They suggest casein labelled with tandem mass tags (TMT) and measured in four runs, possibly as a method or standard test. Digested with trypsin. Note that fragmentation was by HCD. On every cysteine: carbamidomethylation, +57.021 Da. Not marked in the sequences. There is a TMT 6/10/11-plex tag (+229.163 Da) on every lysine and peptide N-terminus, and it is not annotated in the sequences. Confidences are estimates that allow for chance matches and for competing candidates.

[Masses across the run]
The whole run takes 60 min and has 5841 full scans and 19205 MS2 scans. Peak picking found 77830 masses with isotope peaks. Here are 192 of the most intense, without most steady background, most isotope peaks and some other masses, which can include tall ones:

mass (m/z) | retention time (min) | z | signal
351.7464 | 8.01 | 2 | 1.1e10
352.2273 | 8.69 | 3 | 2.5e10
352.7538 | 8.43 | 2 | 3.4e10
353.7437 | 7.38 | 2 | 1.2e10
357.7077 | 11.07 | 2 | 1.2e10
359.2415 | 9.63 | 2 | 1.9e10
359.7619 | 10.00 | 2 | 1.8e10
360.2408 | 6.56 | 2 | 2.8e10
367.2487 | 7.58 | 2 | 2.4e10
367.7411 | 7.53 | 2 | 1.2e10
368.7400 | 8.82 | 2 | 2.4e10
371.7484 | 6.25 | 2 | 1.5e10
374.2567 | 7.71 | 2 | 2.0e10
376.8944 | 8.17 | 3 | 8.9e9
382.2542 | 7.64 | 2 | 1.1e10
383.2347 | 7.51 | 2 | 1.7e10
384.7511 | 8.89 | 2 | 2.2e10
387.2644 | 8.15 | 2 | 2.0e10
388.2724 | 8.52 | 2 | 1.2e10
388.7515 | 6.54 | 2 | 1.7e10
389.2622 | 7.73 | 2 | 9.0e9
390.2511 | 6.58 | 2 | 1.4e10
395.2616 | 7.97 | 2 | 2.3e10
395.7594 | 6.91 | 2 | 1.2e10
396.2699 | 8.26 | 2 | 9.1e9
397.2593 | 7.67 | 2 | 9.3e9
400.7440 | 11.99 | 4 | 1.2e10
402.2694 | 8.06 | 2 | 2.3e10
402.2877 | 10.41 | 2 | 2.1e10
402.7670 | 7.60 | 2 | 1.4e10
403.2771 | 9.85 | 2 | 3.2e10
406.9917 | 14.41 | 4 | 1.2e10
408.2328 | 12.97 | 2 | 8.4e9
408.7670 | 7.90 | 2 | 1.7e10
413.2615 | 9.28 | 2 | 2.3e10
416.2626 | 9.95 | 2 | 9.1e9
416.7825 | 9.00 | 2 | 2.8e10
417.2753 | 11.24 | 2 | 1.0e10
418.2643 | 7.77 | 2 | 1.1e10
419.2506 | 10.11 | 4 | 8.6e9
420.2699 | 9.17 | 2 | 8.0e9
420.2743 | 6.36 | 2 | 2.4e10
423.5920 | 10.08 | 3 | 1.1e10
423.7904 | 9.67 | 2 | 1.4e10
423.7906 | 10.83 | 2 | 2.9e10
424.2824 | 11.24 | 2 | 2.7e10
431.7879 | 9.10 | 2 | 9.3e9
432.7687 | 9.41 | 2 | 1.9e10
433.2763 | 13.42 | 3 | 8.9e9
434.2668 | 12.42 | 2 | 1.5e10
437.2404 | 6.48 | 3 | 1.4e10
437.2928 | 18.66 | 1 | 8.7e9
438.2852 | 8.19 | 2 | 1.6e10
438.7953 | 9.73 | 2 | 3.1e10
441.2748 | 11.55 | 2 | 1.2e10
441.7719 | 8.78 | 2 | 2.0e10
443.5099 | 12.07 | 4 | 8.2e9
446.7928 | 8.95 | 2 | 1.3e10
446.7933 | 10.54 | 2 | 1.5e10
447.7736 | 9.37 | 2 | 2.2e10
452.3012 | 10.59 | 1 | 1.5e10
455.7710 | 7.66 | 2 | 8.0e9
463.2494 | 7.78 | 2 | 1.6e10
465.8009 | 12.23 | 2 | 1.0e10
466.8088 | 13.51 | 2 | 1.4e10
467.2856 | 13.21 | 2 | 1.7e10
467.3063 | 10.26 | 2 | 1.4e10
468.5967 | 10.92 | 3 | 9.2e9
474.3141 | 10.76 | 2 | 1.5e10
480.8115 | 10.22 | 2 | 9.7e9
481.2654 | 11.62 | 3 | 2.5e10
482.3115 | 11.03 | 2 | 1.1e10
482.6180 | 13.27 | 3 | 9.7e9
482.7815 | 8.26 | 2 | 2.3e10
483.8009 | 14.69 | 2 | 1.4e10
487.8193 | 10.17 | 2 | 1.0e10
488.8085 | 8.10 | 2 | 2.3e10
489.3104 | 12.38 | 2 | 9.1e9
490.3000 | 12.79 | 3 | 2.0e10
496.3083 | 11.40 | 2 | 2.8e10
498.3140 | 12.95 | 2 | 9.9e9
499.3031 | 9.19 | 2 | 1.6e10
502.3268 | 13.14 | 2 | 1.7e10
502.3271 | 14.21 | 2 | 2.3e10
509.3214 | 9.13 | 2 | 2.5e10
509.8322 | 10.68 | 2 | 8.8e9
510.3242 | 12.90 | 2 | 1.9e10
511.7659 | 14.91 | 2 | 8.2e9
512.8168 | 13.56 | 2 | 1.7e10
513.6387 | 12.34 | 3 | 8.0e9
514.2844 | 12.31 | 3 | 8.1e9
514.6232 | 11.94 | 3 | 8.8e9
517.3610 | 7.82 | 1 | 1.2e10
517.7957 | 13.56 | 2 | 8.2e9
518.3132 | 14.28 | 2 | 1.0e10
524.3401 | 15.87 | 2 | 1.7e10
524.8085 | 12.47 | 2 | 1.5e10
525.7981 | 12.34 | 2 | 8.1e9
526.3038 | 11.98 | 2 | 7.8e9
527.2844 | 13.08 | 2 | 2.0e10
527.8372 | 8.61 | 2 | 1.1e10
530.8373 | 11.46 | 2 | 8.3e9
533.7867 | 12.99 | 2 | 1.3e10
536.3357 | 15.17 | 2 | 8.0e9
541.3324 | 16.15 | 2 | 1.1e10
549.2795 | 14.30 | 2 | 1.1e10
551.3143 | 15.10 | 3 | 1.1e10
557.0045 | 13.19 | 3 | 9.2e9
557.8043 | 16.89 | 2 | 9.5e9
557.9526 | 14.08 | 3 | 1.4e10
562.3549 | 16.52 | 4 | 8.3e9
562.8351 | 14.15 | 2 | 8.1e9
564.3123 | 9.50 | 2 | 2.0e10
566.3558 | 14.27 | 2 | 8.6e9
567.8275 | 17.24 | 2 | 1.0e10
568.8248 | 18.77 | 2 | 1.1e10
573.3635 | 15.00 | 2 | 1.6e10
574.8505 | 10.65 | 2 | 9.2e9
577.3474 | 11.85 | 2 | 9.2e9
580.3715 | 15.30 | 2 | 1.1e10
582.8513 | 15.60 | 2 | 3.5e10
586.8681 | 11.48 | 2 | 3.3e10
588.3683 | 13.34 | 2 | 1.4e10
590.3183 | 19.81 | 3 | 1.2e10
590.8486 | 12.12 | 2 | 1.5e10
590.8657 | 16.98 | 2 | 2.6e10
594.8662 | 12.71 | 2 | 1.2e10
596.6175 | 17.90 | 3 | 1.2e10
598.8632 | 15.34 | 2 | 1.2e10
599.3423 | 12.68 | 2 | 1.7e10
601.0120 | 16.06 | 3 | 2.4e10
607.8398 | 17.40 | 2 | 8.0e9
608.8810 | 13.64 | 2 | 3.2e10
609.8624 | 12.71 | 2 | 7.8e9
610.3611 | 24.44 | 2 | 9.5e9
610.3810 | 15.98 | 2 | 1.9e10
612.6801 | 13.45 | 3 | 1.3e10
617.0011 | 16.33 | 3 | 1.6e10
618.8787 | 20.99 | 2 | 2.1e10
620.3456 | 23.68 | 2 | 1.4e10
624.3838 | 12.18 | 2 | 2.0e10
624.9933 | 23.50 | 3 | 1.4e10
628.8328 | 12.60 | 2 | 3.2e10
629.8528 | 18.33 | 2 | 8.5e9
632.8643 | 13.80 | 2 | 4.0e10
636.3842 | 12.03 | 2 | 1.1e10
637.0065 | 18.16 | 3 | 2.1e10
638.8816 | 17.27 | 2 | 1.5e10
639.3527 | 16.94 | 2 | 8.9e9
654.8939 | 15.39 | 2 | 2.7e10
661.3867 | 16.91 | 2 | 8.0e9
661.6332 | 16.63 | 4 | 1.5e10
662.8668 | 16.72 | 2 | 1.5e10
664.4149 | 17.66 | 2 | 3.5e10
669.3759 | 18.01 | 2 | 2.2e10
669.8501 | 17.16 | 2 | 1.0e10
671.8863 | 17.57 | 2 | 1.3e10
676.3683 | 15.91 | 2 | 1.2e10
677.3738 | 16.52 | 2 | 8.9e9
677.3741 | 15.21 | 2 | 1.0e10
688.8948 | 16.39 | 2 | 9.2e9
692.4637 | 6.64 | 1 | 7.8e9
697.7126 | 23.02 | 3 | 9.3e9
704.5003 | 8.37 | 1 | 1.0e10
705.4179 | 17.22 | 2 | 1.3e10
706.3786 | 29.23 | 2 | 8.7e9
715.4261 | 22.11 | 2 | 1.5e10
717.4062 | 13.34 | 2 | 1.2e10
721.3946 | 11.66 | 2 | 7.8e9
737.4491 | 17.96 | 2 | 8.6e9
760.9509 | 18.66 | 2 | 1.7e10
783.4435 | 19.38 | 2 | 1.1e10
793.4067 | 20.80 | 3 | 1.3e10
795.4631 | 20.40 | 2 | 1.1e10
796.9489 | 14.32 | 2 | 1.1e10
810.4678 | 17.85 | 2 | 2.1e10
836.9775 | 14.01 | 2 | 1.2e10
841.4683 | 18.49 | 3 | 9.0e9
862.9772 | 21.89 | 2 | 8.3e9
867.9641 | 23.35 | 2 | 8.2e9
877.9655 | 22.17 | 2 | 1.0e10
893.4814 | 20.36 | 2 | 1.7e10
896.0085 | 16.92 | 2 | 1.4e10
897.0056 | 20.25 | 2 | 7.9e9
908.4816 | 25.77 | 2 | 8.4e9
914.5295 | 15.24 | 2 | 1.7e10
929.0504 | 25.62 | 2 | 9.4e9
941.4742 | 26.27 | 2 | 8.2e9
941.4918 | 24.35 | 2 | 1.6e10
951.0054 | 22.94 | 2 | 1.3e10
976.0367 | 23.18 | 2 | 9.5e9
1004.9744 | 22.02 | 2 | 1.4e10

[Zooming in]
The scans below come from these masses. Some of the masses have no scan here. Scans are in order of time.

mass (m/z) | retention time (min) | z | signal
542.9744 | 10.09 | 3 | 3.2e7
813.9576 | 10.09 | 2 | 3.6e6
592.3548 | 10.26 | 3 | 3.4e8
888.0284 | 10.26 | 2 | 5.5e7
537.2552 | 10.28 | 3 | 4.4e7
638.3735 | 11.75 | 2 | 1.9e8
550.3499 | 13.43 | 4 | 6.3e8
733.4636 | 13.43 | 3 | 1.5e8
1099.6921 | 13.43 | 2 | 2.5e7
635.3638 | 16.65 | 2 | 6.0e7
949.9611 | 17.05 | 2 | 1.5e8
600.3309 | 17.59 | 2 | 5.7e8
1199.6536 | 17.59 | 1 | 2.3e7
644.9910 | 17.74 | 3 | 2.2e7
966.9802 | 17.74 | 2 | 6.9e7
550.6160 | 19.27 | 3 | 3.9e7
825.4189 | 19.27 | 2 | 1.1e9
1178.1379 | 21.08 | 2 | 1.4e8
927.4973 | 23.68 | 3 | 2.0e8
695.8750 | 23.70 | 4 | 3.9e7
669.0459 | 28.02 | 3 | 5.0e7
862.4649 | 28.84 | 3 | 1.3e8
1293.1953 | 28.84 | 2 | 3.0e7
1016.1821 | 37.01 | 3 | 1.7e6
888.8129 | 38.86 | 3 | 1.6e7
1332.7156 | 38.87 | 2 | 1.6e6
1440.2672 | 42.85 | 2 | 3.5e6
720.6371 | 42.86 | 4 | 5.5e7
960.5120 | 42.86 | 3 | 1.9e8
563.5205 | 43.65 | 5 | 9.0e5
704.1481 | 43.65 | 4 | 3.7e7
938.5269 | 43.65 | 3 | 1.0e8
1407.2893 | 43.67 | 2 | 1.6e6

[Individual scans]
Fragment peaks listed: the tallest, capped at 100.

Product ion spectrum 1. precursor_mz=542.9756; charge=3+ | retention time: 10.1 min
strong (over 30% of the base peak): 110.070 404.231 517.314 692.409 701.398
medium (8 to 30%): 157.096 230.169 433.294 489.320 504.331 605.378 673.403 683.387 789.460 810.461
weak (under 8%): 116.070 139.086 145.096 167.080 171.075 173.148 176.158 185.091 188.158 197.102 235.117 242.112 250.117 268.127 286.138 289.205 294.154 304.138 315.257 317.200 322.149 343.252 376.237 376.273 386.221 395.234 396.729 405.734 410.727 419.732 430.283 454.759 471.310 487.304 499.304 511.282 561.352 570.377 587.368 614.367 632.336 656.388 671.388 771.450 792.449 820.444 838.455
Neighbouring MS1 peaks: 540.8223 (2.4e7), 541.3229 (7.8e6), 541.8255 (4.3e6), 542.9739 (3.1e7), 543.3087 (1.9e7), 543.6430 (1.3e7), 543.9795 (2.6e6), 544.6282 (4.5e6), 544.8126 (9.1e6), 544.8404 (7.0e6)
Peptide call: SSIPSHPSTAGK (very high)
Peak assignments: 110.07 = immonium H, 517.31 = b3, 701.40 = b5, 692.41 = y5, 404.23 = b2, 789.46 = y6, 433.29 = y2, 504.33 = y3, 230.17 = cleaved tag, 489.32 = a3, 605.38 = y4, 683.39 = b5-H2O, 673.40 = a5, 157.10 = internal PS-CO, 810.46 = a6, 376.27 = y1, 185.09 = internal PS, 499.30 = b3-H2O, 167.08 = internal PS-H2O, 614.37 = b4, 268.13 = internal PST-H2O, 317.20 = b1, 838.46 = b6, 376.24 = a2, 235.12 = internal HP, 386.22 = b2-H2O, 771.45 = y6-H2O, 487.30 = y3-NH3, 419.73 = b6 2+, 587.37 = y4-H2O, 410.73 = b6-H2O 2+, 820.44 = b6-H2O, 286.14 = internal PST, 289.21 = a1, 395.23 = y6 2+, 304.14 = internal PSH-H2O, 454.76 = y7-H2O 2+, 322.15 = internal PSH

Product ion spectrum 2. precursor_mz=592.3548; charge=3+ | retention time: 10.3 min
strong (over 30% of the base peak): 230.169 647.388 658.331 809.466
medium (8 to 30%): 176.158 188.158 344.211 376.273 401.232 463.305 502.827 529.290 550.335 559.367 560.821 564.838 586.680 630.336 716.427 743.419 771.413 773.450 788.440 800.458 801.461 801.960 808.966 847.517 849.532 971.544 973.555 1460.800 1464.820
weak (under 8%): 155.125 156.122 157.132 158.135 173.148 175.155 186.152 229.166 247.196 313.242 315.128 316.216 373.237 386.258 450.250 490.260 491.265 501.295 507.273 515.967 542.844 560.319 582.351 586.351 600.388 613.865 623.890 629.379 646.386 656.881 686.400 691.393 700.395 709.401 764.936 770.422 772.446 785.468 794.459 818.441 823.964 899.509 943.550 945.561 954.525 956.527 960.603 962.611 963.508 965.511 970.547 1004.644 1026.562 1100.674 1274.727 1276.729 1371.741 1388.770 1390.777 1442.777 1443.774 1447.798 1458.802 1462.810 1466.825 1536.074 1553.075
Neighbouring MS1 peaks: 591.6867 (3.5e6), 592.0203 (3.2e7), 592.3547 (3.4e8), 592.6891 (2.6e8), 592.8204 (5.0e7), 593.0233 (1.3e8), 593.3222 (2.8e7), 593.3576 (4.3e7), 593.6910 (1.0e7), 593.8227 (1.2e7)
Peptide call: NGQEIKPSSK (very high)
Peak assignments: 230.17 = cleaved tag, 647.39 = y4, 658.33 = b4, 344.21 = b1, 771.41 = b5, 564.84 = b6 2+, 550.34 = y3, 529.29 = b3, 559.37 = y6 2+, 463.31 = y2, 630.34 = a4, 376.27 = y1, 716.43 = y9 2+, 743.42 = a5, 586.68 = p-NH3 3+, 502.83 = y5 2+, 401.23 = b2, 501.30 = a3, 316.22 = a1, 1004.64 = y5, 700.40 = b9 2+, 586.35 = p-H2O 3+, 629.38 = y4-H2O, 656.88 = b8 2+, 623.89 = y7 2+, 691.39 = b9-H2O 2+, 315.13 = internal GQE, 373.24 = a2, 600.39 = internal EIK

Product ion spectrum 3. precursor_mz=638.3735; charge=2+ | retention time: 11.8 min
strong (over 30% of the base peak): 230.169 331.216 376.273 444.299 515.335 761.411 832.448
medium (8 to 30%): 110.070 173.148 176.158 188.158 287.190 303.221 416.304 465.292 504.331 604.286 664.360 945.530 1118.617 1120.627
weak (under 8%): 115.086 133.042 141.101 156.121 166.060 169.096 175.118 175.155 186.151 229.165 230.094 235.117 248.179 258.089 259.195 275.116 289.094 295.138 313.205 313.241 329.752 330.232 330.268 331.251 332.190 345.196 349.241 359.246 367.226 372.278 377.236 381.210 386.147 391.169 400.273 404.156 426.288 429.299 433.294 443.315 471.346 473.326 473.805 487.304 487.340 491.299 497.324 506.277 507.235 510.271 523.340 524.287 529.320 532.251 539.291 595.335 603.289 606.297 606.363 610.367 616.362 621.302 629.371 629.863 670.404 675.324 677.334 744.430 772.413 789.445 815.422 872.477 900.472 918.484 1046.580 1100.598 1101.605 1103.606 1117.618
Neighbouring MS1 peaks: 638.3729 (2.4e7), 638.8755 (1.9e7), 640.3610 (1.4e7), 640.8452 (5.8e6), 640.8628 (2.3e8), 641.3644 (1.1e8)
Peptide call: TIAPCQK (very high)
Peak assignments: 230.17 = cleaved tag, 761.41 = y4, 331.22 = b1, 515.34 = b3, 376.27 = y1, 444.30 = b2, 832.45 = y5, 303.22 = a1, 416.30 = a2, 504.33 = y2, 664.36 = y3, 945.53 = y6, 487.34 = a3, 258.09 = internal PC, 426.29 = b2-H2O, 386.15 = internal PCQ, 772.41 = b5, 487.30 = y2-NH3, 381.21 = y4 2+, 900.47 = b6, 230.09 = internal PC-CO, 141.10 = internal AP-CO, 872.48 = a6, 289.09 = internal CQ, 629.86 = p-NH3 2+, 359.25 = y1-NH3, 629.37 = p-H2O 2+, 497.32 = b3-H2O, 133.04 = immonium C(cam), 815.42 = y5-NH3, 169.10 = internal AP

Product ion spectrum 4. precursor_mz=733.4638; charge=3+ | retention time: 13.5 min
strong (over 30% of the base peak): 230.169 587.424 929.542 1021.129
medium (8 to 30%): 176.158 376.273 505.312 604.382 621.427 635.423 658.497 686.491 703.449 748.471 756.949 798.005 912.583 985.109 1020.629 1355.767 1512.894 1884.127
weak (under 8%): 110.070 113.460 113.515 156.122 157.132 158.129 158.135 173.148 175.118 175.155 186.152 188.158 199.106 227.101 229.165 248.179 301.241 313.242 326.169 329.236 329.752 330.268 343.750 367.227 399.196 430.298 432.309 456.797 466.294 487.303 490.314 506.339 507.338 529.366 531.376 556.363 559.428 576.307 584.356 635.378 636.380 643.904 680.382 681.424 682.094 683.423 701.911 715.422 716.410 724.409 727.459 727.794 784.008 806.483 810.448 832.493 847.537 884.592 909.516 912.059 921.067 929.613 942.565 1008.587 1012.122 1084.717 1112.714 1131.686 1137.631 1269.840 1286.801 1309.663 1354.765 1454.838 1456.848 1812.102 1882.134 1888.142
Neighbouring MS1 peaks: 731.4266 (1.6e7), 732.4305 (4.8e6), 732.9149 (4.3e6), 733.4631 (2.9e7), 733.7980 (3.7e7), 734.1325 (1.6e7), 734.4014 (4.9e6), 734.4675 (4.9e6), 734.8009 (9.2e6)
Peptide call: KVPEKPEVVEK (very high)
Peak assignments: 230.17 = cleaved tag, 587.42 = b1, 929.54 = y6, 686.49 = b2, 376.27 = y1, 635.42 = b5 2+, 756.95 = y9 2+, 748.47 = b7 2+, 505.31 = y2, 604.38 = y3, 912.58 = b4, 703.45 = y4, 1512.89 = y9, 658.50 = a2, 798.01 = b8 2+, 643.90 = y7 2+, 559.43 = a1, 584.36 = internal PEK, 847.54 = b9 2+, 806.48 = y10 2+, 912.06 = b10 2+, 227.10 = internal PE, 727.79 = p-NH3 3+, 884.59 = a4, 832.49 = y5, 343.75 = b2 2+, 909.52 = internal PEKPEV, 487.30 = y2-H2O, 810.45 = internal PEKPE, 1286.80 = y7, 727.46 = p-H2O 3+, 1269.84 = b5, 683.42 = internal VPEK, 456.80 = b4 2+, 326.17 = internal VPE, 199.11 = internal PE-CO

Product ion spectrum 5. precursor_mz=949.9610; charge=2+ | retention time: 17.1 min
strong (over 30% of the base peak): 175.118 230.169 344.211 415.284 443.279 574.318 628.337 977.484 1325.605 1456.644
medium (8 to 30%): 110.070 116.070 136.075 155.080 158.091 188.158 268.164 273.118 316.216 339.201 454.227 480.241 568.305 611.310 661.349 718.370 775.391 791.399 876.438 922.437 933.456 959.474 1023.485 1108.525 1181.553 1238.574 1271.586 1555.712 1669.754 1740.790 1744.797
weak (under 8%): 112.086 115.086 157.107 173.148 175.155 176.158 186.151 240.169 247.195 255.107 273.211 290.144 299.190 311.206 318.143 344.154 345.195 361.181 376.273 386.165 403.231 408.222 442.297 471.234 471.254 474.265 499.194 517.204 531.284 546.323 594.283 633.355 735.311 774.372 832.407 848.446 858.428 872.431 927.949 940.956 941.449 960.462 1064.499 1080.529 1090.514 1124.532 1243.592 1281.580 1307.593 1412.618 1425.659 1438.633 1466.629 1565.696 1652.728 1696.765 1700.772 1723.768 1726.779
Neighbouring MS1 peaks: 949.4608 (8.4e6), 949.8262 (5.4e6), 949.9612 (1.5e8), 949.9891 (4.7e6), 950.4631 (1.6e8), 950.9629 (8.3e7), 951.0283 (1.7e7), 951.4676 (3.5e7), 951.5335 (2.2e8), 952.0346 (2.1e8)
Peptide call: NVMSGGTTMYPGIADR (very high)
Peak assignments: 344.21 = b1, 175.12 = y1, 230.17 = cleaved tag, 443.28 = b2, 415.28 = a2, 628.34 = y6, 977.48 = b8, 1456.64 = y14, 1325.61 = y13, 574.32 = b3, 316.22 = a1, 1108.53 = b9, 611.31 = y6-NH3, 155.08 = internal PG, 876.44 = b7, 136.08 = immonium Y, 1238.57 = y12, 959.47 = b8-H2O, 268.16 = internal PGI, 661.35 = b4, 775.39 = b6, 791.40 = y7, 1555.71 = y15, 454.23 = internal PGIAD, 1271.59 = b10, 158.09 = y1-NH3, 922.44 = y8, 718.37 = b5, 339.20 = internal PGIA, 1023.49 = y9, 273.12 = y2-NH3, 1181.55 = y11, 1080.53 = a9, 112.09 = immonium R-NH3, 1090.51 = b9-H2O, 774.37 = y7-NH3, 1243.59 = a10, 344.15 = y3-NH3, 848.45 = a7, 546.32 = a3, 361.18 = y3, 941.45 = p-NH3 2+, 633.36 = a4, 318.14 = internal YPG, 858.43 = b7-H2O, 290.14 = y2, 474.27 = y4, 1124.53 = y10, 531.28 = y5, 1438.63 = y14-H2O, 940.96 = p-H2O 2+, 157.11 = y1-H2O, 960.46 = b8-NH3, 1307.59 = y13-H2O, 1425.66 = b12

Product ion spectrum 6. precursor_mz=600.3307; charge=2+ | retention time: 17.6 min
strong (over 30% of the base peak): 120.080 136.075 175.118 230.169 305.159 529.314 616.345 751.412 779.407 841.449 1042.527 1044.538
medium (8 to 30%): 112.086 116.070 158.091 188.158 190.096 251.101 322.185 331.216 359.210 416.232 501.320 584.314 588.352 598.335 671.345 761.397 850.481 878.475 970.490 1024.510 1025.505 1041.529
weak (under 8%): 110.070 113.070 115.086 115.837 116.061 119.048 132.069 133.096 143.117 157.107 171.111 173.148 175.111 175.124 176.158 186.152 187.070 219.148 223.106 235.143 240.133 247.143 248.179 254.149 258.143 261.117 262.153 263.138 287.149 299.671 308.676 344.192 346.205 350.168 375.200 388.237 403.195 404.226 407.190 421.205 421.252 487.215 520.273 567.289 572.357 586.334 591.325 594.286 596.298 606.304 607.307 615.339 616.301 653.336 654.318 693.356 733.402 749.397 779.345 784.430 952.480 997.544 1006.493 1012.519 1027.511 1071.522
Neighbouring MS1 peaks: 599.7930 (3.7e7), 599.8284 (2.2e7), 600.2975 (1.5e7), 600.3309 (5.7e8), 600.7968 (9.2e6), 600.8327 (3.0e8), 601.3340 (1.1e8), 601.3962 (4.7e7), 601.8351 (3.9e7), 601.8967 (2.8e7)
Peptide call: EGISYVFR (very high)
Peak assignments: 616.35 = b4, 175.12 = y1, 779.41 = b5, 136.08 = immonium Y, 120.08 = immonium F, 841.45 = y7, 751.41 = a5, 230.17 = cleaved tag, 529.31 = b3, 305.16 = y2-NH3, 598.34 = b4-H2O, 416.23 = b2, 158.09 = y1-NH3, 761.40 = b5-H2O, 878.48 = b6, 359.21 = b1, 501.32 = a3, 331.22 = a1, 322.19 = y2, 850.48 = a6, 671.35 = y5, 112.09 = immonium R-NH3, 251.10 = internal SY, 588.35 = a4, 584.31 = y4, 350.17 = internal SYV, 258.14 = internal GIS, 421.25 = y3, 404.23 = y3-NH3, 223.11 = internal SY-CO, 219.15 = internal VF-CO, 263.14 = internal YV, 247.14 = internal VF, 157.11 = y1-H2O, 591.33 = p-H2O 2+, 784.43 = y6, 171.11 = internal GI, 235.14 = internal YV-CO, 421.21 = internal GISY, 240.13 = internal GIS-H2O, 143.12 = internal GI-CO, 567.29 = y4-NH3, 388.24 = a2, 653.34 = y5-H2O, 654.32 = y5-NH3

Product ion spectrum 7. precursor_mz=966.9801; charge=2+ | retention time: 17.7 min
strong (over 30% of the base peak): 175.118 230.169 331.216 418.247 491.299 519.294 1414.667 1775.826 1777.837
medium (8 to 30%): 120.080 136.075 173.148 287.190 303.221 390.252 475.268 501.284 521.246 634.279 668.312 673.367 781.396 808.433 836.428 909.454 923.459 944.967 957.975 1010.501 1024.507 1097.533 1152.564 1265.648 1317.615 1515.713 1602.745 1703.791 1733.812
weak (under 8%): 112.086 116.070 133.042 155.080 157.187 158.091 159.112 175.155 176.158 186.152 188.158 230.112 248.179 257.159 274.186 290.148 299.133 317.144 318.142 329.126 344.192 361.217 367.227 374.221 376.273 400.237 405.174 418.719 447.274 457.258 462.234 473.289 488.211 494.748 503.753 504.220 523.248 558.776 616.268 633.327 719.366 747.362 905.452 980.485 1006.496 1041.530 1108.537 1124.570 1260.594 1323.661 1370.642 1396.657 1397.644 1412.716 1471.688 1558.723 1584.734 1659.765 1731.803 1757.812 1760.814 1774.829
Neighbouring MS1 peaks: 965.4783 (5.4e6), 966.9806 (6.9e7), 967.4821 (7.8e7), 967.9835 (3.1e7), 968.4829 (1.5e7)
Peptide call: TSTPGYSTQLFCSVR (very high)
Peak assignments: 1414.67 = y12, 230.17 = cleaved tag, 418.25 = b2, 519.29 = b3, 175.12 = y1, 491.30 = a3, 331.22 = b1, 1602.75 = y14, 303.22 = a1, 836.43 = b6, 1152.56 = b9, 673.37 = b5, 1097.53 = y9, 1317.62 = y11, 923.46 = b7, 136.08 = immonium Y, 390.25 = a2, 1515.71 = y13, 957.98 = p-H2O 2+, 668.31 = y5, 808.43 = a6, 1024.51 = b8, 501.28 = b3-H2O, 1010.50 = y8, 909.45 = y7, 781.40 = y6, 1265.65 = b10, 634.28 = internal PGYSTQ, 521.25 = y4, 120.08 = immonium F, 1260.59 = y10, 400.24 = b2-H2O, 1397.64 = y12-NH3, 361.22 = y3, 504.22 = y4-NH3, 1006.50 = b8-H2O, 274.19 = y2, 158.09 = y1-NH3, 155.08 = internal PG, 133.04 = immonium C(cam), 905.45 = b7-H2O, 1124.57 = a9, 344.19 = y3-NH3, 1659.77 = b13, 230.11 = internal TQ, 1396.66 = y12-H2O, 318.14 = internal PGY, 1412.72 = b11, 257.16 = y2-NH3, 317.14 = internal STQ, 405.17 = internal PGYS, 112.09 = immonium R-NH3, 1584.73 = y14-H2O, 299.13 = internal STQ-H2O

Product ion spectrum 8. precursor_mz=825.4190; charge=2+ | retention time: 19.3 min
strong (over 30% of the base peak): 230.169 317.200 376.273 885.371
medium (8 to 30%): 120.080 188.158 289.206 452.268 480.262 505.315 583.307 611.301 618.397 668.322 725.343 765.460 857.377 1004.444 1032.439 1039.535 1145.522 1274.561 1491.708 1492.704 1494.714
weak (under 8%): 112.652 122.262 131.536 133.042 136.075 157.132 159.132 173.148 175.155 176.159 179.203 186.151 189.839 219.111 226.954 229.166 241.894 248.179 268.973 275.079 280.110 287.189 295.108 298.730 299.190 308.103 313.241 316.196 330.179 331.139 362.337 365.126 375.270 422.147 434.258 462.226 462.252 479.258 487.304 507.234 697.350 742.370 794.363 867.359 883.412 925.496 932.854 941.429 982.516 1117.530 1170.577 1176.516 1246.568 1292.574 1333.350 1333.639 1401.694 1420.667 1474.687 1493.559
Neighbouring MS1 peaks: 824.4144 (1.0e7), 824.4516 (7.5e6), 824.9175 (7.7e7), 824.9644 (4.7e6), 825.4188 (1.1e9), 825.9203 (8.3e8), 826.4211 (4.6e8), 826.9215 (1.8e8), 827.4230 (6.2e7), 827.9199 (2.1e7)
Peptide call: SYMGGCFLEK (very high)
Peak assignments: 230.17 = cleaved tag, 317.20 = b1, 376.27 = y1, 885.37 = b6, 480.26 = b2, 452.27 = a2, 857.38 = a6, 1032.44 = b7, 505.32 = y2, 1004.44 = a7, 611.30 = b3, 289.21 = a1, 725.34 = b5, 1039.54 = y7, 618.40 = y3, 1274.56 = b9, 1145.52 = b8, 583.31 = a3, 120.08 = immonium F, 668.32 = b4, 765.46 = y4, 1170.58 = y8, 275.08 = internal GGC, 925.50 = y5, 1117.53 = a8, 982.52 = y6, 1333.64 = y9, 462.25 = b2-H2O, 133.04 = immonium C(cam), 136.08 = immonium Y, 697.35 = a5, 487.30 = y2-H2O, 1246.57 = a9, 422.15 = internal GGCF, 308.10 = internal CF, 295.11 = internal YM, 867.36 = b6-H2O, 280.11 = internal CF-CO, 365.13 = internal GCF

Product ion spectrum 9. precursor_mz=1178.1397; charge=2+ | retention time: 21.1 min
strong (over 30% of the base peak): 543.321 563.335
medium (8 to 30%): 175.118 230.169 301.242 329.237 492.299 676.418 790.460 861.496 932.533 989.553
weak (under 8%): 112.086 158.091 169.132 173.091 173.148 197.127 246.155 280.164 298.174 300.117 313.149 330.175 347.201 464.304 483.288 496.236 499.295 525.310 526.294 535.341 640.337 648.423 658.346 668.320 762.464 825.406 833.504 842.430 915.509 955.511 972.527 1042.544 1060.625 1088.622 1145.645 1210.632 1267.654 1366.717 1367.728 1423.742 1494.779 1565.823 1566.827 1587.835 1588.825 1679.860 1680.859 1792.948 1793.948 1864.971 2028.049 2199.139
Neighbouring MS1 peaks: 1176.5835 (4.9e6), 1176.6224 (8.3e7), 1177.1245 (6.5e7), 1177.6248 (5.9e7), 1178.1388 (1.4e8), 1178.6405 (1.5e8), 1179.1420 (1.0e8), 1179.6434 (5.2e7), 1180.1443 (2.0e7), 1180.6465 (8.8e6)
Peptide call: VYAINAAGVGPASLPSDPVTAR (very high)
Peak assignments: 543.32 = y5, 563.34 = b3, 492.30 = b2, 230.17 = cleaved tag, 329.24 = b1, 790.46 = b5, 676.42 = b4, 301.24 = a1, 861.50 = b6, 989.55 = b8, 175.12 = y1, 932.53 = b7, 842.43 = y8, 1267.65 = y13, 535.34 = a3, 1088.62 = b9, 526.29 = y5-NH3, 1680.86 = y18 isotope, 1423.74 = y15, 1679.86 = y18, 464.30 = a2, 648.42 = a4, 1210.63 = y12, 1145.65 = b10, 1494.78 = y16, 1566.83 = y17 isotope, 330.18 = y3-NH3, 298.17 = internal SLP, 833.50 = a6, 169.13 = internal PV-CO, 300.12 = internal PSD, 1060.63 = a9, 762.46 = a5, 955.51 = y9, 1793.95 = y19 isotope, 825.41 = y8-NH3, 197.13 = internal PV, 246.16 = y2, 347.20 = y3, 1565.82 = y17, 158.09 = y1-NH3, 173.09 = internal TA, 525.31 = y5-H2O, 1042.54 = y10, 280.16 = internal SLP-H2O, 1367.73 = y14 isotope, 640.34 = y6-H2O, 112.09 = immonium R-NH3, 496.24 = internal PSDPV, 972.53 = b8-NH3, 1366.72 = y14, 658.35 = y6, 313.15 = internal GPAS, 915.51 = b7-NH3, 1792.95 = y19

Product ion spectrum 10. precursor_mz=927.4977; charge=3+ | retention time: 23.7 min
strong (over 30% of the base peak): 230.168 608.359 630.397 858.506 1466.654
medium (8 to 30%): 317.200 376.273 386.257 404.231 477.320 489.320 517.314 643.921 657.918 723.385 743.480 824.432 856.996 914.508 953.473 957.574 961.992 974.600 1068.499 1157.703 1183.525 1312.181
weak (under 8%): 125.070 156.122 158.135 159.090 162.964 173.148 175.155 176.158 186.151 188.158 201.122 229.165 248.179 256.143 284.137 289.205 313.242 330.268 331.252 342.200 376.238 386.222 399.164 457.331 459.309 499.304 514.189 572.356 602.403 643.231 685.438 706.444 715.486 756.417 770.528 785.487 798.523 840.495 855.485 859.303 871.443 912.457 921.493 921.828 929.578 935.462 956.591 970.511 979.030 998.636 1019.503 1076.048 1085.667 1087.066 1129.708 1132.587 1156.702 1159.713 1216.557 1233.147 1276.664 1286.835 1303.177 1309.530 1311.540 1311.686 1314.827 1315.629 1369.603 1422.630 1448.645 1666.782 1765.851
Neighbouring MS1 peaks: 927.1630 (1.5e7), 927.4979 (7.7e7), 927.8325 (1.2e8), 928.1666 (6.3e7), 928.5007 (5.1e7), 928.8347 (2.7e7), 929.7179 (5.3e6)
Peptide call: SSILLDVKPWDDETDMTK (very high)
Peak assignments: 230.17 = cleaved tag, 858.51 = b6, 1466.65 = y10, 630.40 = b4, 608.36 = y3, 517.31 = b3, 657.92 = b8 2+, 404.23 = b2, 1068.50 = y7, 376.27 = y1, 953.47 = y6, 743.48 = b5, 957.57 = b7, 489.32 = a3, 477.32 = y2, 317.20 = b1, 857.00 = b11 2+, 824.43 = y5, 1183.53 = y8, 961.99 = y12 2+, 914.51 = b12 2+, 723.39 = y4, 1087.07 = b15 2+, 457.33 = internal VK, 376.24 = a2, 289.21 = a1, 912.46 = y11 2+, 1369.60 = y9, 921.83 = p-NH3 3+, 1314.83 = b8, 572.36 = internal DVK, 970.51 = b13-NH3 2+, 685.44 = internal LDVK, 1448.65 = y10-H2O, 514.19 = internal PWDD, 602.40 = a4, 386.22 = b2-H2O, 499.30 = b3-H2O, 929.58 = a7, 935.46 = y6-H2O, 256.14 = internal PW-CO, 399.16 = internal PWD, 756.42 = internal KPWD, 284.14 = internal PW, 1019.50 = y13 2+, 715.49 = a5, 1132.59 = y15 2+, 1076.05 = y14 2+, 342.20 = internal LLD, 840.50 = b6-H2O, 979.03 = b13 2+, 643.23 = internal PWDDE, 1286.84 = a8, 706.44 = b9 2+, 159.09 = immonium W, 459.31 = y2-H2O, 201.12 = internal SI, 921.49 = p-H2O 3+

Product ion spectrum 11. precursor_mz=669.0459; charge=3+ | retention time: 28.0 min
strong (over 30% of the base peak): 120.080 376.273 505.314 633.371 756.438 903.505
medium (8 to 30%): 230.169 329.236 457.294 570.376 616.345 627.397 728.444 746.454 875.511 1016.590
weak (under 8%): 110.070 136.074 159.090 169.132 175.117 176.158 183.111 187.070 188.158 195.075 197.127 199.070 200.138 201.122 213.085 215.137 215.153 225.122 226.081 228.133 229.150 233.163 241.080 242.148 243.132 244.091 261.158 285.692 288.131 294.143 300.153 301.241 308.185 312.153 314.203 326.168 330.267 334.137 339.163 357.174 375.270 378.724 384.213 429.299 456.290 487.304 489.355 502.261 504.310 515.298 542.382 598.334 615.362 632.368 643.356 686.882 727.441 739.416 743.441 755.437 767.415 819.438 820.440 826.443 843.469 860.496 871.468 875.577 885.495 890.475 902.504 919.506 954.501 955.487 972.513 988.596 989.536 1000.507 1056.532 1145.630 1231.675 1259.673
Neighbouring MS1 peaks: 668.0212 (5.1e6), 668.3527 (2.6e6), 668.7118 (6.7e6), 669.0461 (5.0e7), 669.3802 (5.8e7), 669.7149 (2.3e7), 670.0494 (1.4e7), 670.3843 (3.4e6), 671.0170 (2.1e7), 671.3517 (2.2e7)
Peptide call: VQLGEFLENLQEK (very high)
Peak assignments: 756.44 = b5, 903.51 = b6, 120.08 = immonium F, 505.31 = y2, 376.27 = y1, 633.37 = y3, 230.17 = cleaved tag, 457.29 = b2, 570.38 = b3, 627.40 = b4, 728.44 = y4-H2O, 875.51 = a6, 616.35 = y3-NH3, 1016.59 = b7, 329.24 = b1, 746.45 = y4, 1145.63 = b8, 860.50 = y5, 487.30 = y2-H2O, 542.38 = a3, 200.14 = internal NL-CO, 226.08 = internal EN-H2O, 301.24 = a1, 187.07 = internal GE, 615.36 = y3-H2O, 1259.67 = b9, 243.13 = internal LE, 233.16 = internal FL-CO, 308.19 = y3-H2O 2+, 989.54 = y6, 357.17 = internal LEN, 215.14 = internal LE-CO, 261.16 = internal FL, 339.16 = internal LEN-H2O, 988.60 = a7, 228.13 = internal NL, 885.50 = b6-H2O, 843.47 = y5-NH3, 972.51 = y6-NH3, 244.09 = internal EN, 300.15 = internal LGE, 739.42 = b5-NH3, 242.15 = internal QL, 1231.68 = y8-H2O, 429.30 = a2, 334.14 = internal GEF, 225.12 = internal LE-H2O

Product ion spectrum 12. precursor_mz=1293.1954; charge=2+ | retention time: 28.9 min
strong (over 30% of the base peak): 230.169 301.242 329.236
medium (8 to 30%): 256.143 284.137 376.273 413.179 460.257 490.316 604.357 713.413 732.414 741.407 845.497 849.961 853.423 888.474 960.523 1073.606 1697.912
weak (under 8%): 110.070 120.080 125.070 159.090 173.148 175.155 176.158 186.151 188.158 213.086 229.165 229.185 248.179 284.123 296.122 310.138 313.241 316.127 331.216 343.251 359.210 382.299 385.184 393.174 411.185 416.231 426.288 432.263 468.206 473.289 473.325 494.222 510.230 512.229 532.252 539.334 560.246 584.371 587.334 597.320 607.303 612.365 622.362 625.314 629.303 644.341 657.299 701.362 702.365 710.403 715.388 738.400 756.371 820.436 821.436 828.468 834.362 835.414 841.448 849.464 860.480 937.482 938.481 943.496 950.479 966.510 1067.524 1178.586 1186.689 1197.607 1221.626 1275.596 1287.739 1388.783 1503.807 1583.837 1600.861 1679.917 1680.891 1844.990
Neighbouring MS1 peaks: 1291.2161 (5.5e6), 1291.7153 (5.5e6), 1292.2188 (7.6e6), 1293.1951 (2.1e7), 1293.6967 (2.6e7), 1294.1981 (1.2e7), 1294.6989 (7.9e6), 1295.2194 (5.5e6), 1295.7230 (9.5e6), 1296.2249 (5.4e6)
Peptide call: VPWEFPPDTTLLDLQNNK (very high)
Peak assignments: 230.17 = cleaved tag, 329.24 = b1, 301.24 = a1, 741.41 = b4, 845.50 = y5, 413.18 = internal PWE, 284.14 = internal PW, 888.47 = b5, 604.36 = y3, 376.27 = y1, 960.52 = y6, 490.32 = y2, 1697.91 = y13, 732.41 = y4, 713.41 = a4, 849.96 = y13 2+ isotope, 256.14 = internal PW-CO, 1073.61 = y7, 860.48 = a5, 612.37 = b3, 1600.86 = y12, 849.46 = y13 2+, 310.14 = internal PPD, 560.25 = internal PWEF, 584.37 = a3, 426.29 = b2, 1388.78 = y10, 625.31 = internal PPDTTL, 1186.69 = y8, 715.39 = y4-NH3, 411.19 = internal PPDT, 159.09 = immonium W, 1680.89 = y13-NH3, 120.08 = immonium F, 943.50 = y6-NH3, 1287.74 = y9, 1583.84 = y12-NH3, 512.23 = internal PPDTT, 316.13 = internal WE, 828.47 = y5-NH3, 657.30 = internal PWEFP, 1679.92 = y13-H2O, 587.33 = y3-NH3, 1503.81 = y11, 213.09 = internal PD, 473.29 = y2-NH3, 1197.61 = b8, 1844.99 = y14

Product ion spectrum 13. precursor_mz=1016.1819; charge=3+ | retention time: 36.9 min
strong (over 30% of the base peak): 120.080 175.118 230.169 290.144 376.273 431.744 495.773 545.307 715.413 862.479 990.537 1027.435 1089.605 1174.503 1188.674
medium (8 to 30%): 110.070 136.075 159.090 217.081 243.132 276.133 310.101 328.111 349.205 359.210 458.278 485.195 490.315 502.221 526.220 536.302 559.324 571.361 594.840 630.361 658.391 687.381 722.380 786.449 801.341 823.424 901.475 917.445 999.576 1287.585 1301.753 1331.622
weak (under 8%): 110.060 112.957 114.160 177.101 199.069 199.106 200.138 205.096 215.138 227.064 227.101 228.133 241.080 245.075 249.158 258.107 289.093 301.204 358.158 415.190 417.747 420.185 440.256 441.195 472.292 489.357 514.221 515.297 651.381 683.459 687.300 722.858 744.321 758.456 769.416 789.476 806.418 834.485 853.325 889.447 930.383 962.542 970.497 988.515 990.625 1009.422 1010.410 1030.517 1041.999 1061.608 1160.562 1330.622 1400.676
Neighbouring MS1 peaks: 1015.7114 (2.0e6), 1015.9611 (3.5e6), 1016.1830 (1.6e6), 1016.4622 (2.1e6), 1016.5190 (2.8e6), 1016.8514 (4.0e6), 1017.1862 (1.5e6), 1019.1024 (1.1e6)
Peptide call: EVLSGFQVVLEDTLLFPEGGGQPDDR (very high)
Peak assignments: 990.54 = b7, 1027.44 = y10, 715.41 = b5, 120.08 = immonium F, 1089.61 = b8, 1174.50 = y11, 230.17 = cleaved tag, 1188.67 = b9, 862.48 = b6, 175.12 = y1, 290.14 = y2, 801.34 = y8, 571.36 = b3, 1287.59 = y12, 658.39 = b4, 502.22 = y4, 359.21 = b1, 243.13 = internal LE, 458.28 = b2, 1301.75 = b10, 276.13 = internal FQ, 485.20 = y4-NH3, 328.11 = internal PDD, 217.08 = internal DT, 526.22 = internal PEGGGQ, 227.10 = internal PE, 215.14 = internal TL, 930.38 = y9, 228.13 = internal QV, 245.08 = internal ED, 834.49 = a6, 199.11 = internal PE-CO, 514.22 = y10 2+, 1400.68 = y13, 1009.42 = y10-H2O, 200.14 = internal QV-CO, 962.54 = a7, 227.06 = internal ED-H2O, 177.10 = internal GF-CO, 1010.41 = y10-NH3, 358.16 = internal LED, 205.10 = internal GF, 199.07 = internal DT-H2O, 1061.61 = a8, 420.19 = internal SGFQ, 687.30 = y6, 744.32 = y7

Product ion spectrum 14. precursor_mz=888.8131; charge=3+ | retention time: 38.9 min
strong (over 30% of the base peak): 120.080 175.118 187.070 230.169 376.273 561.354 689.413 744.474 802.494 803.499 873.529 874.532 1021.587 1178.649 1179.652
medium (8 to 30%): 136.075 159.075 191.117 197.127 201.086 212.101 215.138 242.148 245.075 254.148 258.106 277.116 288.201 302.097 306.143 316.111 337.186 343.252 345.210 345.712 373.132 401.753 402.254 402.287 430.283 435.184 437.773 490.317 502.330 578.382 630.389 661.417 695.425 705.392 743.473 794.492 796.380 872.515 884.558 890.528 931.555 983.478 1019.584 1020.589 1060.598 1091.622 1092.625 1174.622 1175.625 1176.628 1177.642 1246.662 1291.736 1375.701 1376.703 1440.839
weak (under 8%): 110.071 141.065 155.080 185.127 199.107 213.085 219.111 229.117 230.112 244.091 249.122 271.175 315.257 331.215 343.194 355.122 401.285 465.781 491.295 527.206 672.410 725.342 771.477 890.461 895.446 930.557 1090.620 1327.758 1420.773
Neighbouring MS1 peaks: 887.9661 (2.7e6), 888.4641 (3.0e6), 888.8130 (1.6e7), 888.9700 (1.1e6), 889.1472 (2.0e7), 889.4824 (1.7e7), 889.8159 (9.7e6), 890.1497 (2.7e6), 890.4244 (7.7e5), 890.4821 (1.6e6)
Peptide call: LFAQLAGEDAEISAFELQTILR (very high)
Peak assignments: 689.41 = b4, 120.08 = immonium F, 175.12 = y1, 230.17 = cleaved tag, 873.53 = b6, 802.49 = b5, 561.35 = b3, 490.32 = b2, 302.10 = internal GED, 1177.64 = y10, 343.25 = b1, 373.13 = internal AGED, 743.47 = y6, 502.33 = y4, 1019.58 = y8, 630.39 = y5, 258.11 = internal AGE, 288.20 = y2, 316.11 = internal EDA, 872.52 = y7, 242.15 = internal LAG, 661.42 = a4, 435.18 = internal SAFE, 306.14 = internal SAF, 1174.62 = b9, 343.19 = internal LQT, 271.18 = y2-NH3, 401.29 = y3, 315.26 = a1, 930.56 = b7, 1090.62 = y9

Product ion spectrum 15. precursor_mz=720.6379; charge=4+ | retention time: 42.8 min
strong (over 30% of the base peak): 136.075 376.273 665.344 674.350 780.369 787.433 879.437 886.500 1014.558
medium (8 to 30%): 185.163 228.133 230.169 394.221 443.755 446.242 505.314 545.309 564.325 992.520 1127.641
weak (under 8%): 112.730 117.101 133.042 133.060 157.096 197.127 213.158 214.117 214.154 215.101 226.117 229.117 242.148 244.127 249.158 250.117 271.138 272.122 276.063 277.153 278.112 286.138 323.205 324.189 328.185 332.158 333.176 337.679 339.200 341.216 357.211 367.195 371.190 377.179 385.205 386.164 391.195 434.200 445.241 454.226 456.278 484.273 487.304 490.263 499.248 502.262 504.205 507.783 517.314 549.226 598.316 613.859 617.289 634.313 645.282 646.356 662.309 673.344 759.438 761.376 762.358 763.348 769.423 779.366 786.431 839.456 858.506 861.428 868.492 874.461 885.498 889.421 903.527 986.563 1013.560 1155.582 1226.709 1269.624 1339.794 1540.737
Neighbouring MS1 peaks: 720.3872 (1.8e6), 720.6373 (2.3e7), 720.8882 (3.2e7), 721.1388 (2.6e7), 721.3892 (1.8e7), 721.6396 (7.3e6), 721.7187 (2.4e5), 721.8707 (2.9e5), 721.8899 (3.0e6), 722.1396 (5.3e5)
Peptide call: SEVELVQIVIDGVNYLVDCEK (very high)
Peak assignments: 787.43 = b5, 674.35 = b4, 780.37 = y4, 1014.56 = b7, 886.50 = b6, 879.44 = y5, 665.34 = y3, 376.27 = y1, 136.08 = immonium Y, 505.31 = y2, 992.52 = y6, 230.17 = cleaved tag, 545.31 = b3, 185.16 = internal LV-CO, 1127.64 = b8, 446.24 = b2, 228.13 = internal VQ, 213.16 = internal LV, 250.12 = internal NY-CO, 278.11 = internal NY, 286.14 = internal IDG, 1269.62 = y8, 759.44 = a5, 272.12 = internal DGV, 646.36 = a4, 214.15 = internal QI-CO, 1155.58 = y7, 391.20 = internal NYL, 341.22 = internal LVQ, 1226.71 = b9, 242.15 = internal QI, 385.21 = internal VIDG, 271.14 = internal GVN, 762.36 = y4-H2O, 487.30 = y2-H2O, 333.18 = y3 2+, 858.51 = a6, 328.19 = internal VID, 386.16 = internal DGVN, 133.04 = immonium C(cam), 986.56 = a7, 861.43 = y5-H2O, 249.16 = internal YL-CO, 434.20 = internal GVNY, 214.12 = internal VN, 229.12 = internal EV, 276.06 = internal DC, 277.15 = internal YL, 517.31 = a3, 157.10 = internal GV, 377.18 = internal VNY, 769.42 = b5-H2O, 763.35 = y4-NH3, 1540.74 = y11, 868.49 = b6-H2O, 490.26 = internal VNYL, 215.10 = internal VD, 1339.79 = b10

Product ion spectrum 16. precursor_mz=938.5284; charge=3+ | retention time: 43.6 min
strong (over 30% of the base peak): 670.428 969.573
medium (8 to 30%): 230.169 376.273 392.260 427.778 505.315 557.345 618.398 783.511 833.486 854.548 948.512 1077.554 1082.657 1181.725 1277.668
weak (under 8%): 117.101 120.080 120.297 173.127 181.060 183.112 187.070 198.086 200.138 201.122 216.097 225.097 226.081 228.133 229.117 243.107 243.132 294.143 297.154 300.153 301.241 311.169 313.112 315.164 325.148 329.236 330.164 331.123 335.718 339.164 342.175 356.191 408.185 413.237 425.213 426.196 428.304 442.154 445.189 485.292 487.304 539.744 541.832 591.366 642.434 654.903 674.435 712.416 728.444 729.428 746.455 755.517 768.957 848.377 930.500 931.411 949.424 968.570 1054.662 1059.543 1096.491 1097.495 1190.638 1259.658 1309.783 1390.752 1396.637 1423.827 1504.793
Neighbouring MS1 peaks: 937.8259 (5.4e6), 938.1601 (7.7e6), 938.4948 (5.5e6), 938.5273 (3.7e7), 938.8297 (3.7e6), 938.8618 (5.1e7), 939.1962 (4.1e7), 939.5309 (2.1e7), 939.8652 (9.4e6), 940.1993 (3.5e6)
Peptide call: VVELLADIVQNISLEDSQIEK (very high)
Peak assignments: 969.57 = b7, 670.43 = b4, 1082.66 = b8, 783.51 = b5, 505.32 = y2, 1277.67 = y9, 376.27 = y1, 618.40 = y3, 557.35 = b3, 1181.73 = b9, 833.49 = y5, 948.51 = y6, 854.55 = b6, 1077.55 = y7, 230.17 = cleaved tag, 243.11 = internal QN, 228.13 = internal VQ, 1190.64 = y8, 746.46 = y4, 300.15 = internal LAD, 329.24 = b1, 428.30 = b2, 201.12 = internal IS, 1059.54 = y7-H2O, 200.14 = internal VQ-CO, 1054.66 = a8, 1390.75 = y10, 1309.78 = b10, 342.18 = internal VQN, 1259.66 = y9-H2O, 173.13 = internal IS-CO, 1504.79 = y11, 729.43 = y4-NH3, 487.30 = y2-H2O, 297.15 = internal NIS-H2O, 198.09 = internal SQ-H2O, 642.43 = a4, 301.24 = a1, 1423.83 = b11, 755.52 = a5, 229.12 = internal VE, 356.19 = internal QNI, 183.11 = internal IS-H2O, 413.24 = internal LLAD, 445.19 = internal SLED, 243.13 = internal EL, 216.10 = internal SQ, 331.12 = internal DSQ, 728.44 = y4-H2O, 187.07 = internal AD, 330.16 = internal SLE, 930.50 = y6-H2O, 315.16 = internal NIS, 313.11 = internal DSQ-H2O

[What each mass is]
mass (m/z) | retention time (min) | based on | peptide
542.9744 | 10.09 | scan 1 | SSIPSHPSTAGK
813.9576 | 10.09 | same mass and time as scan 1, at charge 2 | SSIPSHPSTAGK
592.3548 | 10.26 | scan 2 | NGQEIKPSSK
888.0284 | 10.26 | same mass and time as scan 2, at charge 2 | NGQEIKPSSK
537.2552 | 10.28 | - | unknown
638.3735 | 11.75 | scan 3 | TIAPCQK
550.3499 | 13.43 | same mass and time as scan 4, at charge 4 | KVPEKPEVVEK
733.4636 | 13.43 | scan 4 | KVPEKPEVVEK
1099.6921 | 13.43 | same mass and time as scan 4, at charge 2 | KVPEKPEVVEK
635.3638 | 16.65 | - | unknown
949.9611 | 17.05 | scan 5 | NVMSGGTTMYPGIADR
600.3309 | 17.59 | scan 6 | EGISYVFR
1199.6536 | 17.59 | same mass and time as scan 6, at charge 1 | EGISYVFR
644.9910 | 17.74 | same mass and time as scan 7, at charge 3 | TSTPGYSTQLFCSVR
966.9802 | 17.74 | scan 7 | TSTPGYSTQLFCSVR
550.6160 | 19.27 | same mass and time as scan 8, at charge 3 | SYMGGCFLEK
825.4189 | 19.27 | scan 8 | SYMGGCFLEK
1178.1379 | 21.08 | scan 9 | VYAINAAGVGPASLPSDPVTAR
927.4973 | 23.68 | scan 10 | SSILLDVKPWDDETDMTK
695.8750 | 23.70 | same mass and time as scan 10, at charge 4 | SSILLDVKPWDDETDMTK
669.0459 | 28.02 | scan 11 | VQLGEFLENLQEK
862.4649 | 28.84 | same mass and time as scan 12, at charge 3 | VPWEFPPDTTLLDLQNNK
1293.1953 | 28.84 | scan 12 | VPWEFPPDTTLLDLQNNK
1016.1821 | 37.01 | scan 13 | EVLSGFQVVLEDTLLFPEGGGQPDDR
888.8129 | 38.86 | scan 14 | LFAQLAGEDAEISAFELQTILR
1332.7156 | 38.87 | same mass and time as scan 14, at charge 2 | LFAQLAGEDAEISAFELQTILR
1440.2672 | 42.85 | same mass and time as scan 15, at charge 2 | SEVELVQIVIDGVNYLVDCEK
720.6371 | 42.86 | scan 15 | SEVELVQIVIDGVNYLVDCEK
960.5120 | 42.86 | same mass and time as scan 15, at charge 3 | SEVELVQIVIDGVNYLVDCEK
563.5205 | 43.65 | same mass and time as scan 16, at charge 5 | VVELLADIVQNISLEDSQIEK
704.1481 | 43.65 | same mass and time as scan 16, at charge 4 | VVELLADIVQNISLEDSQIEK
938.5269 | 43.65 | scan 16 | VVELLADIVQNISLEDSQIEK
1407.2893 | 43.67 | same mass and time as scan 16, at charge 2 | VVELLADIVQNISLEDSQIEK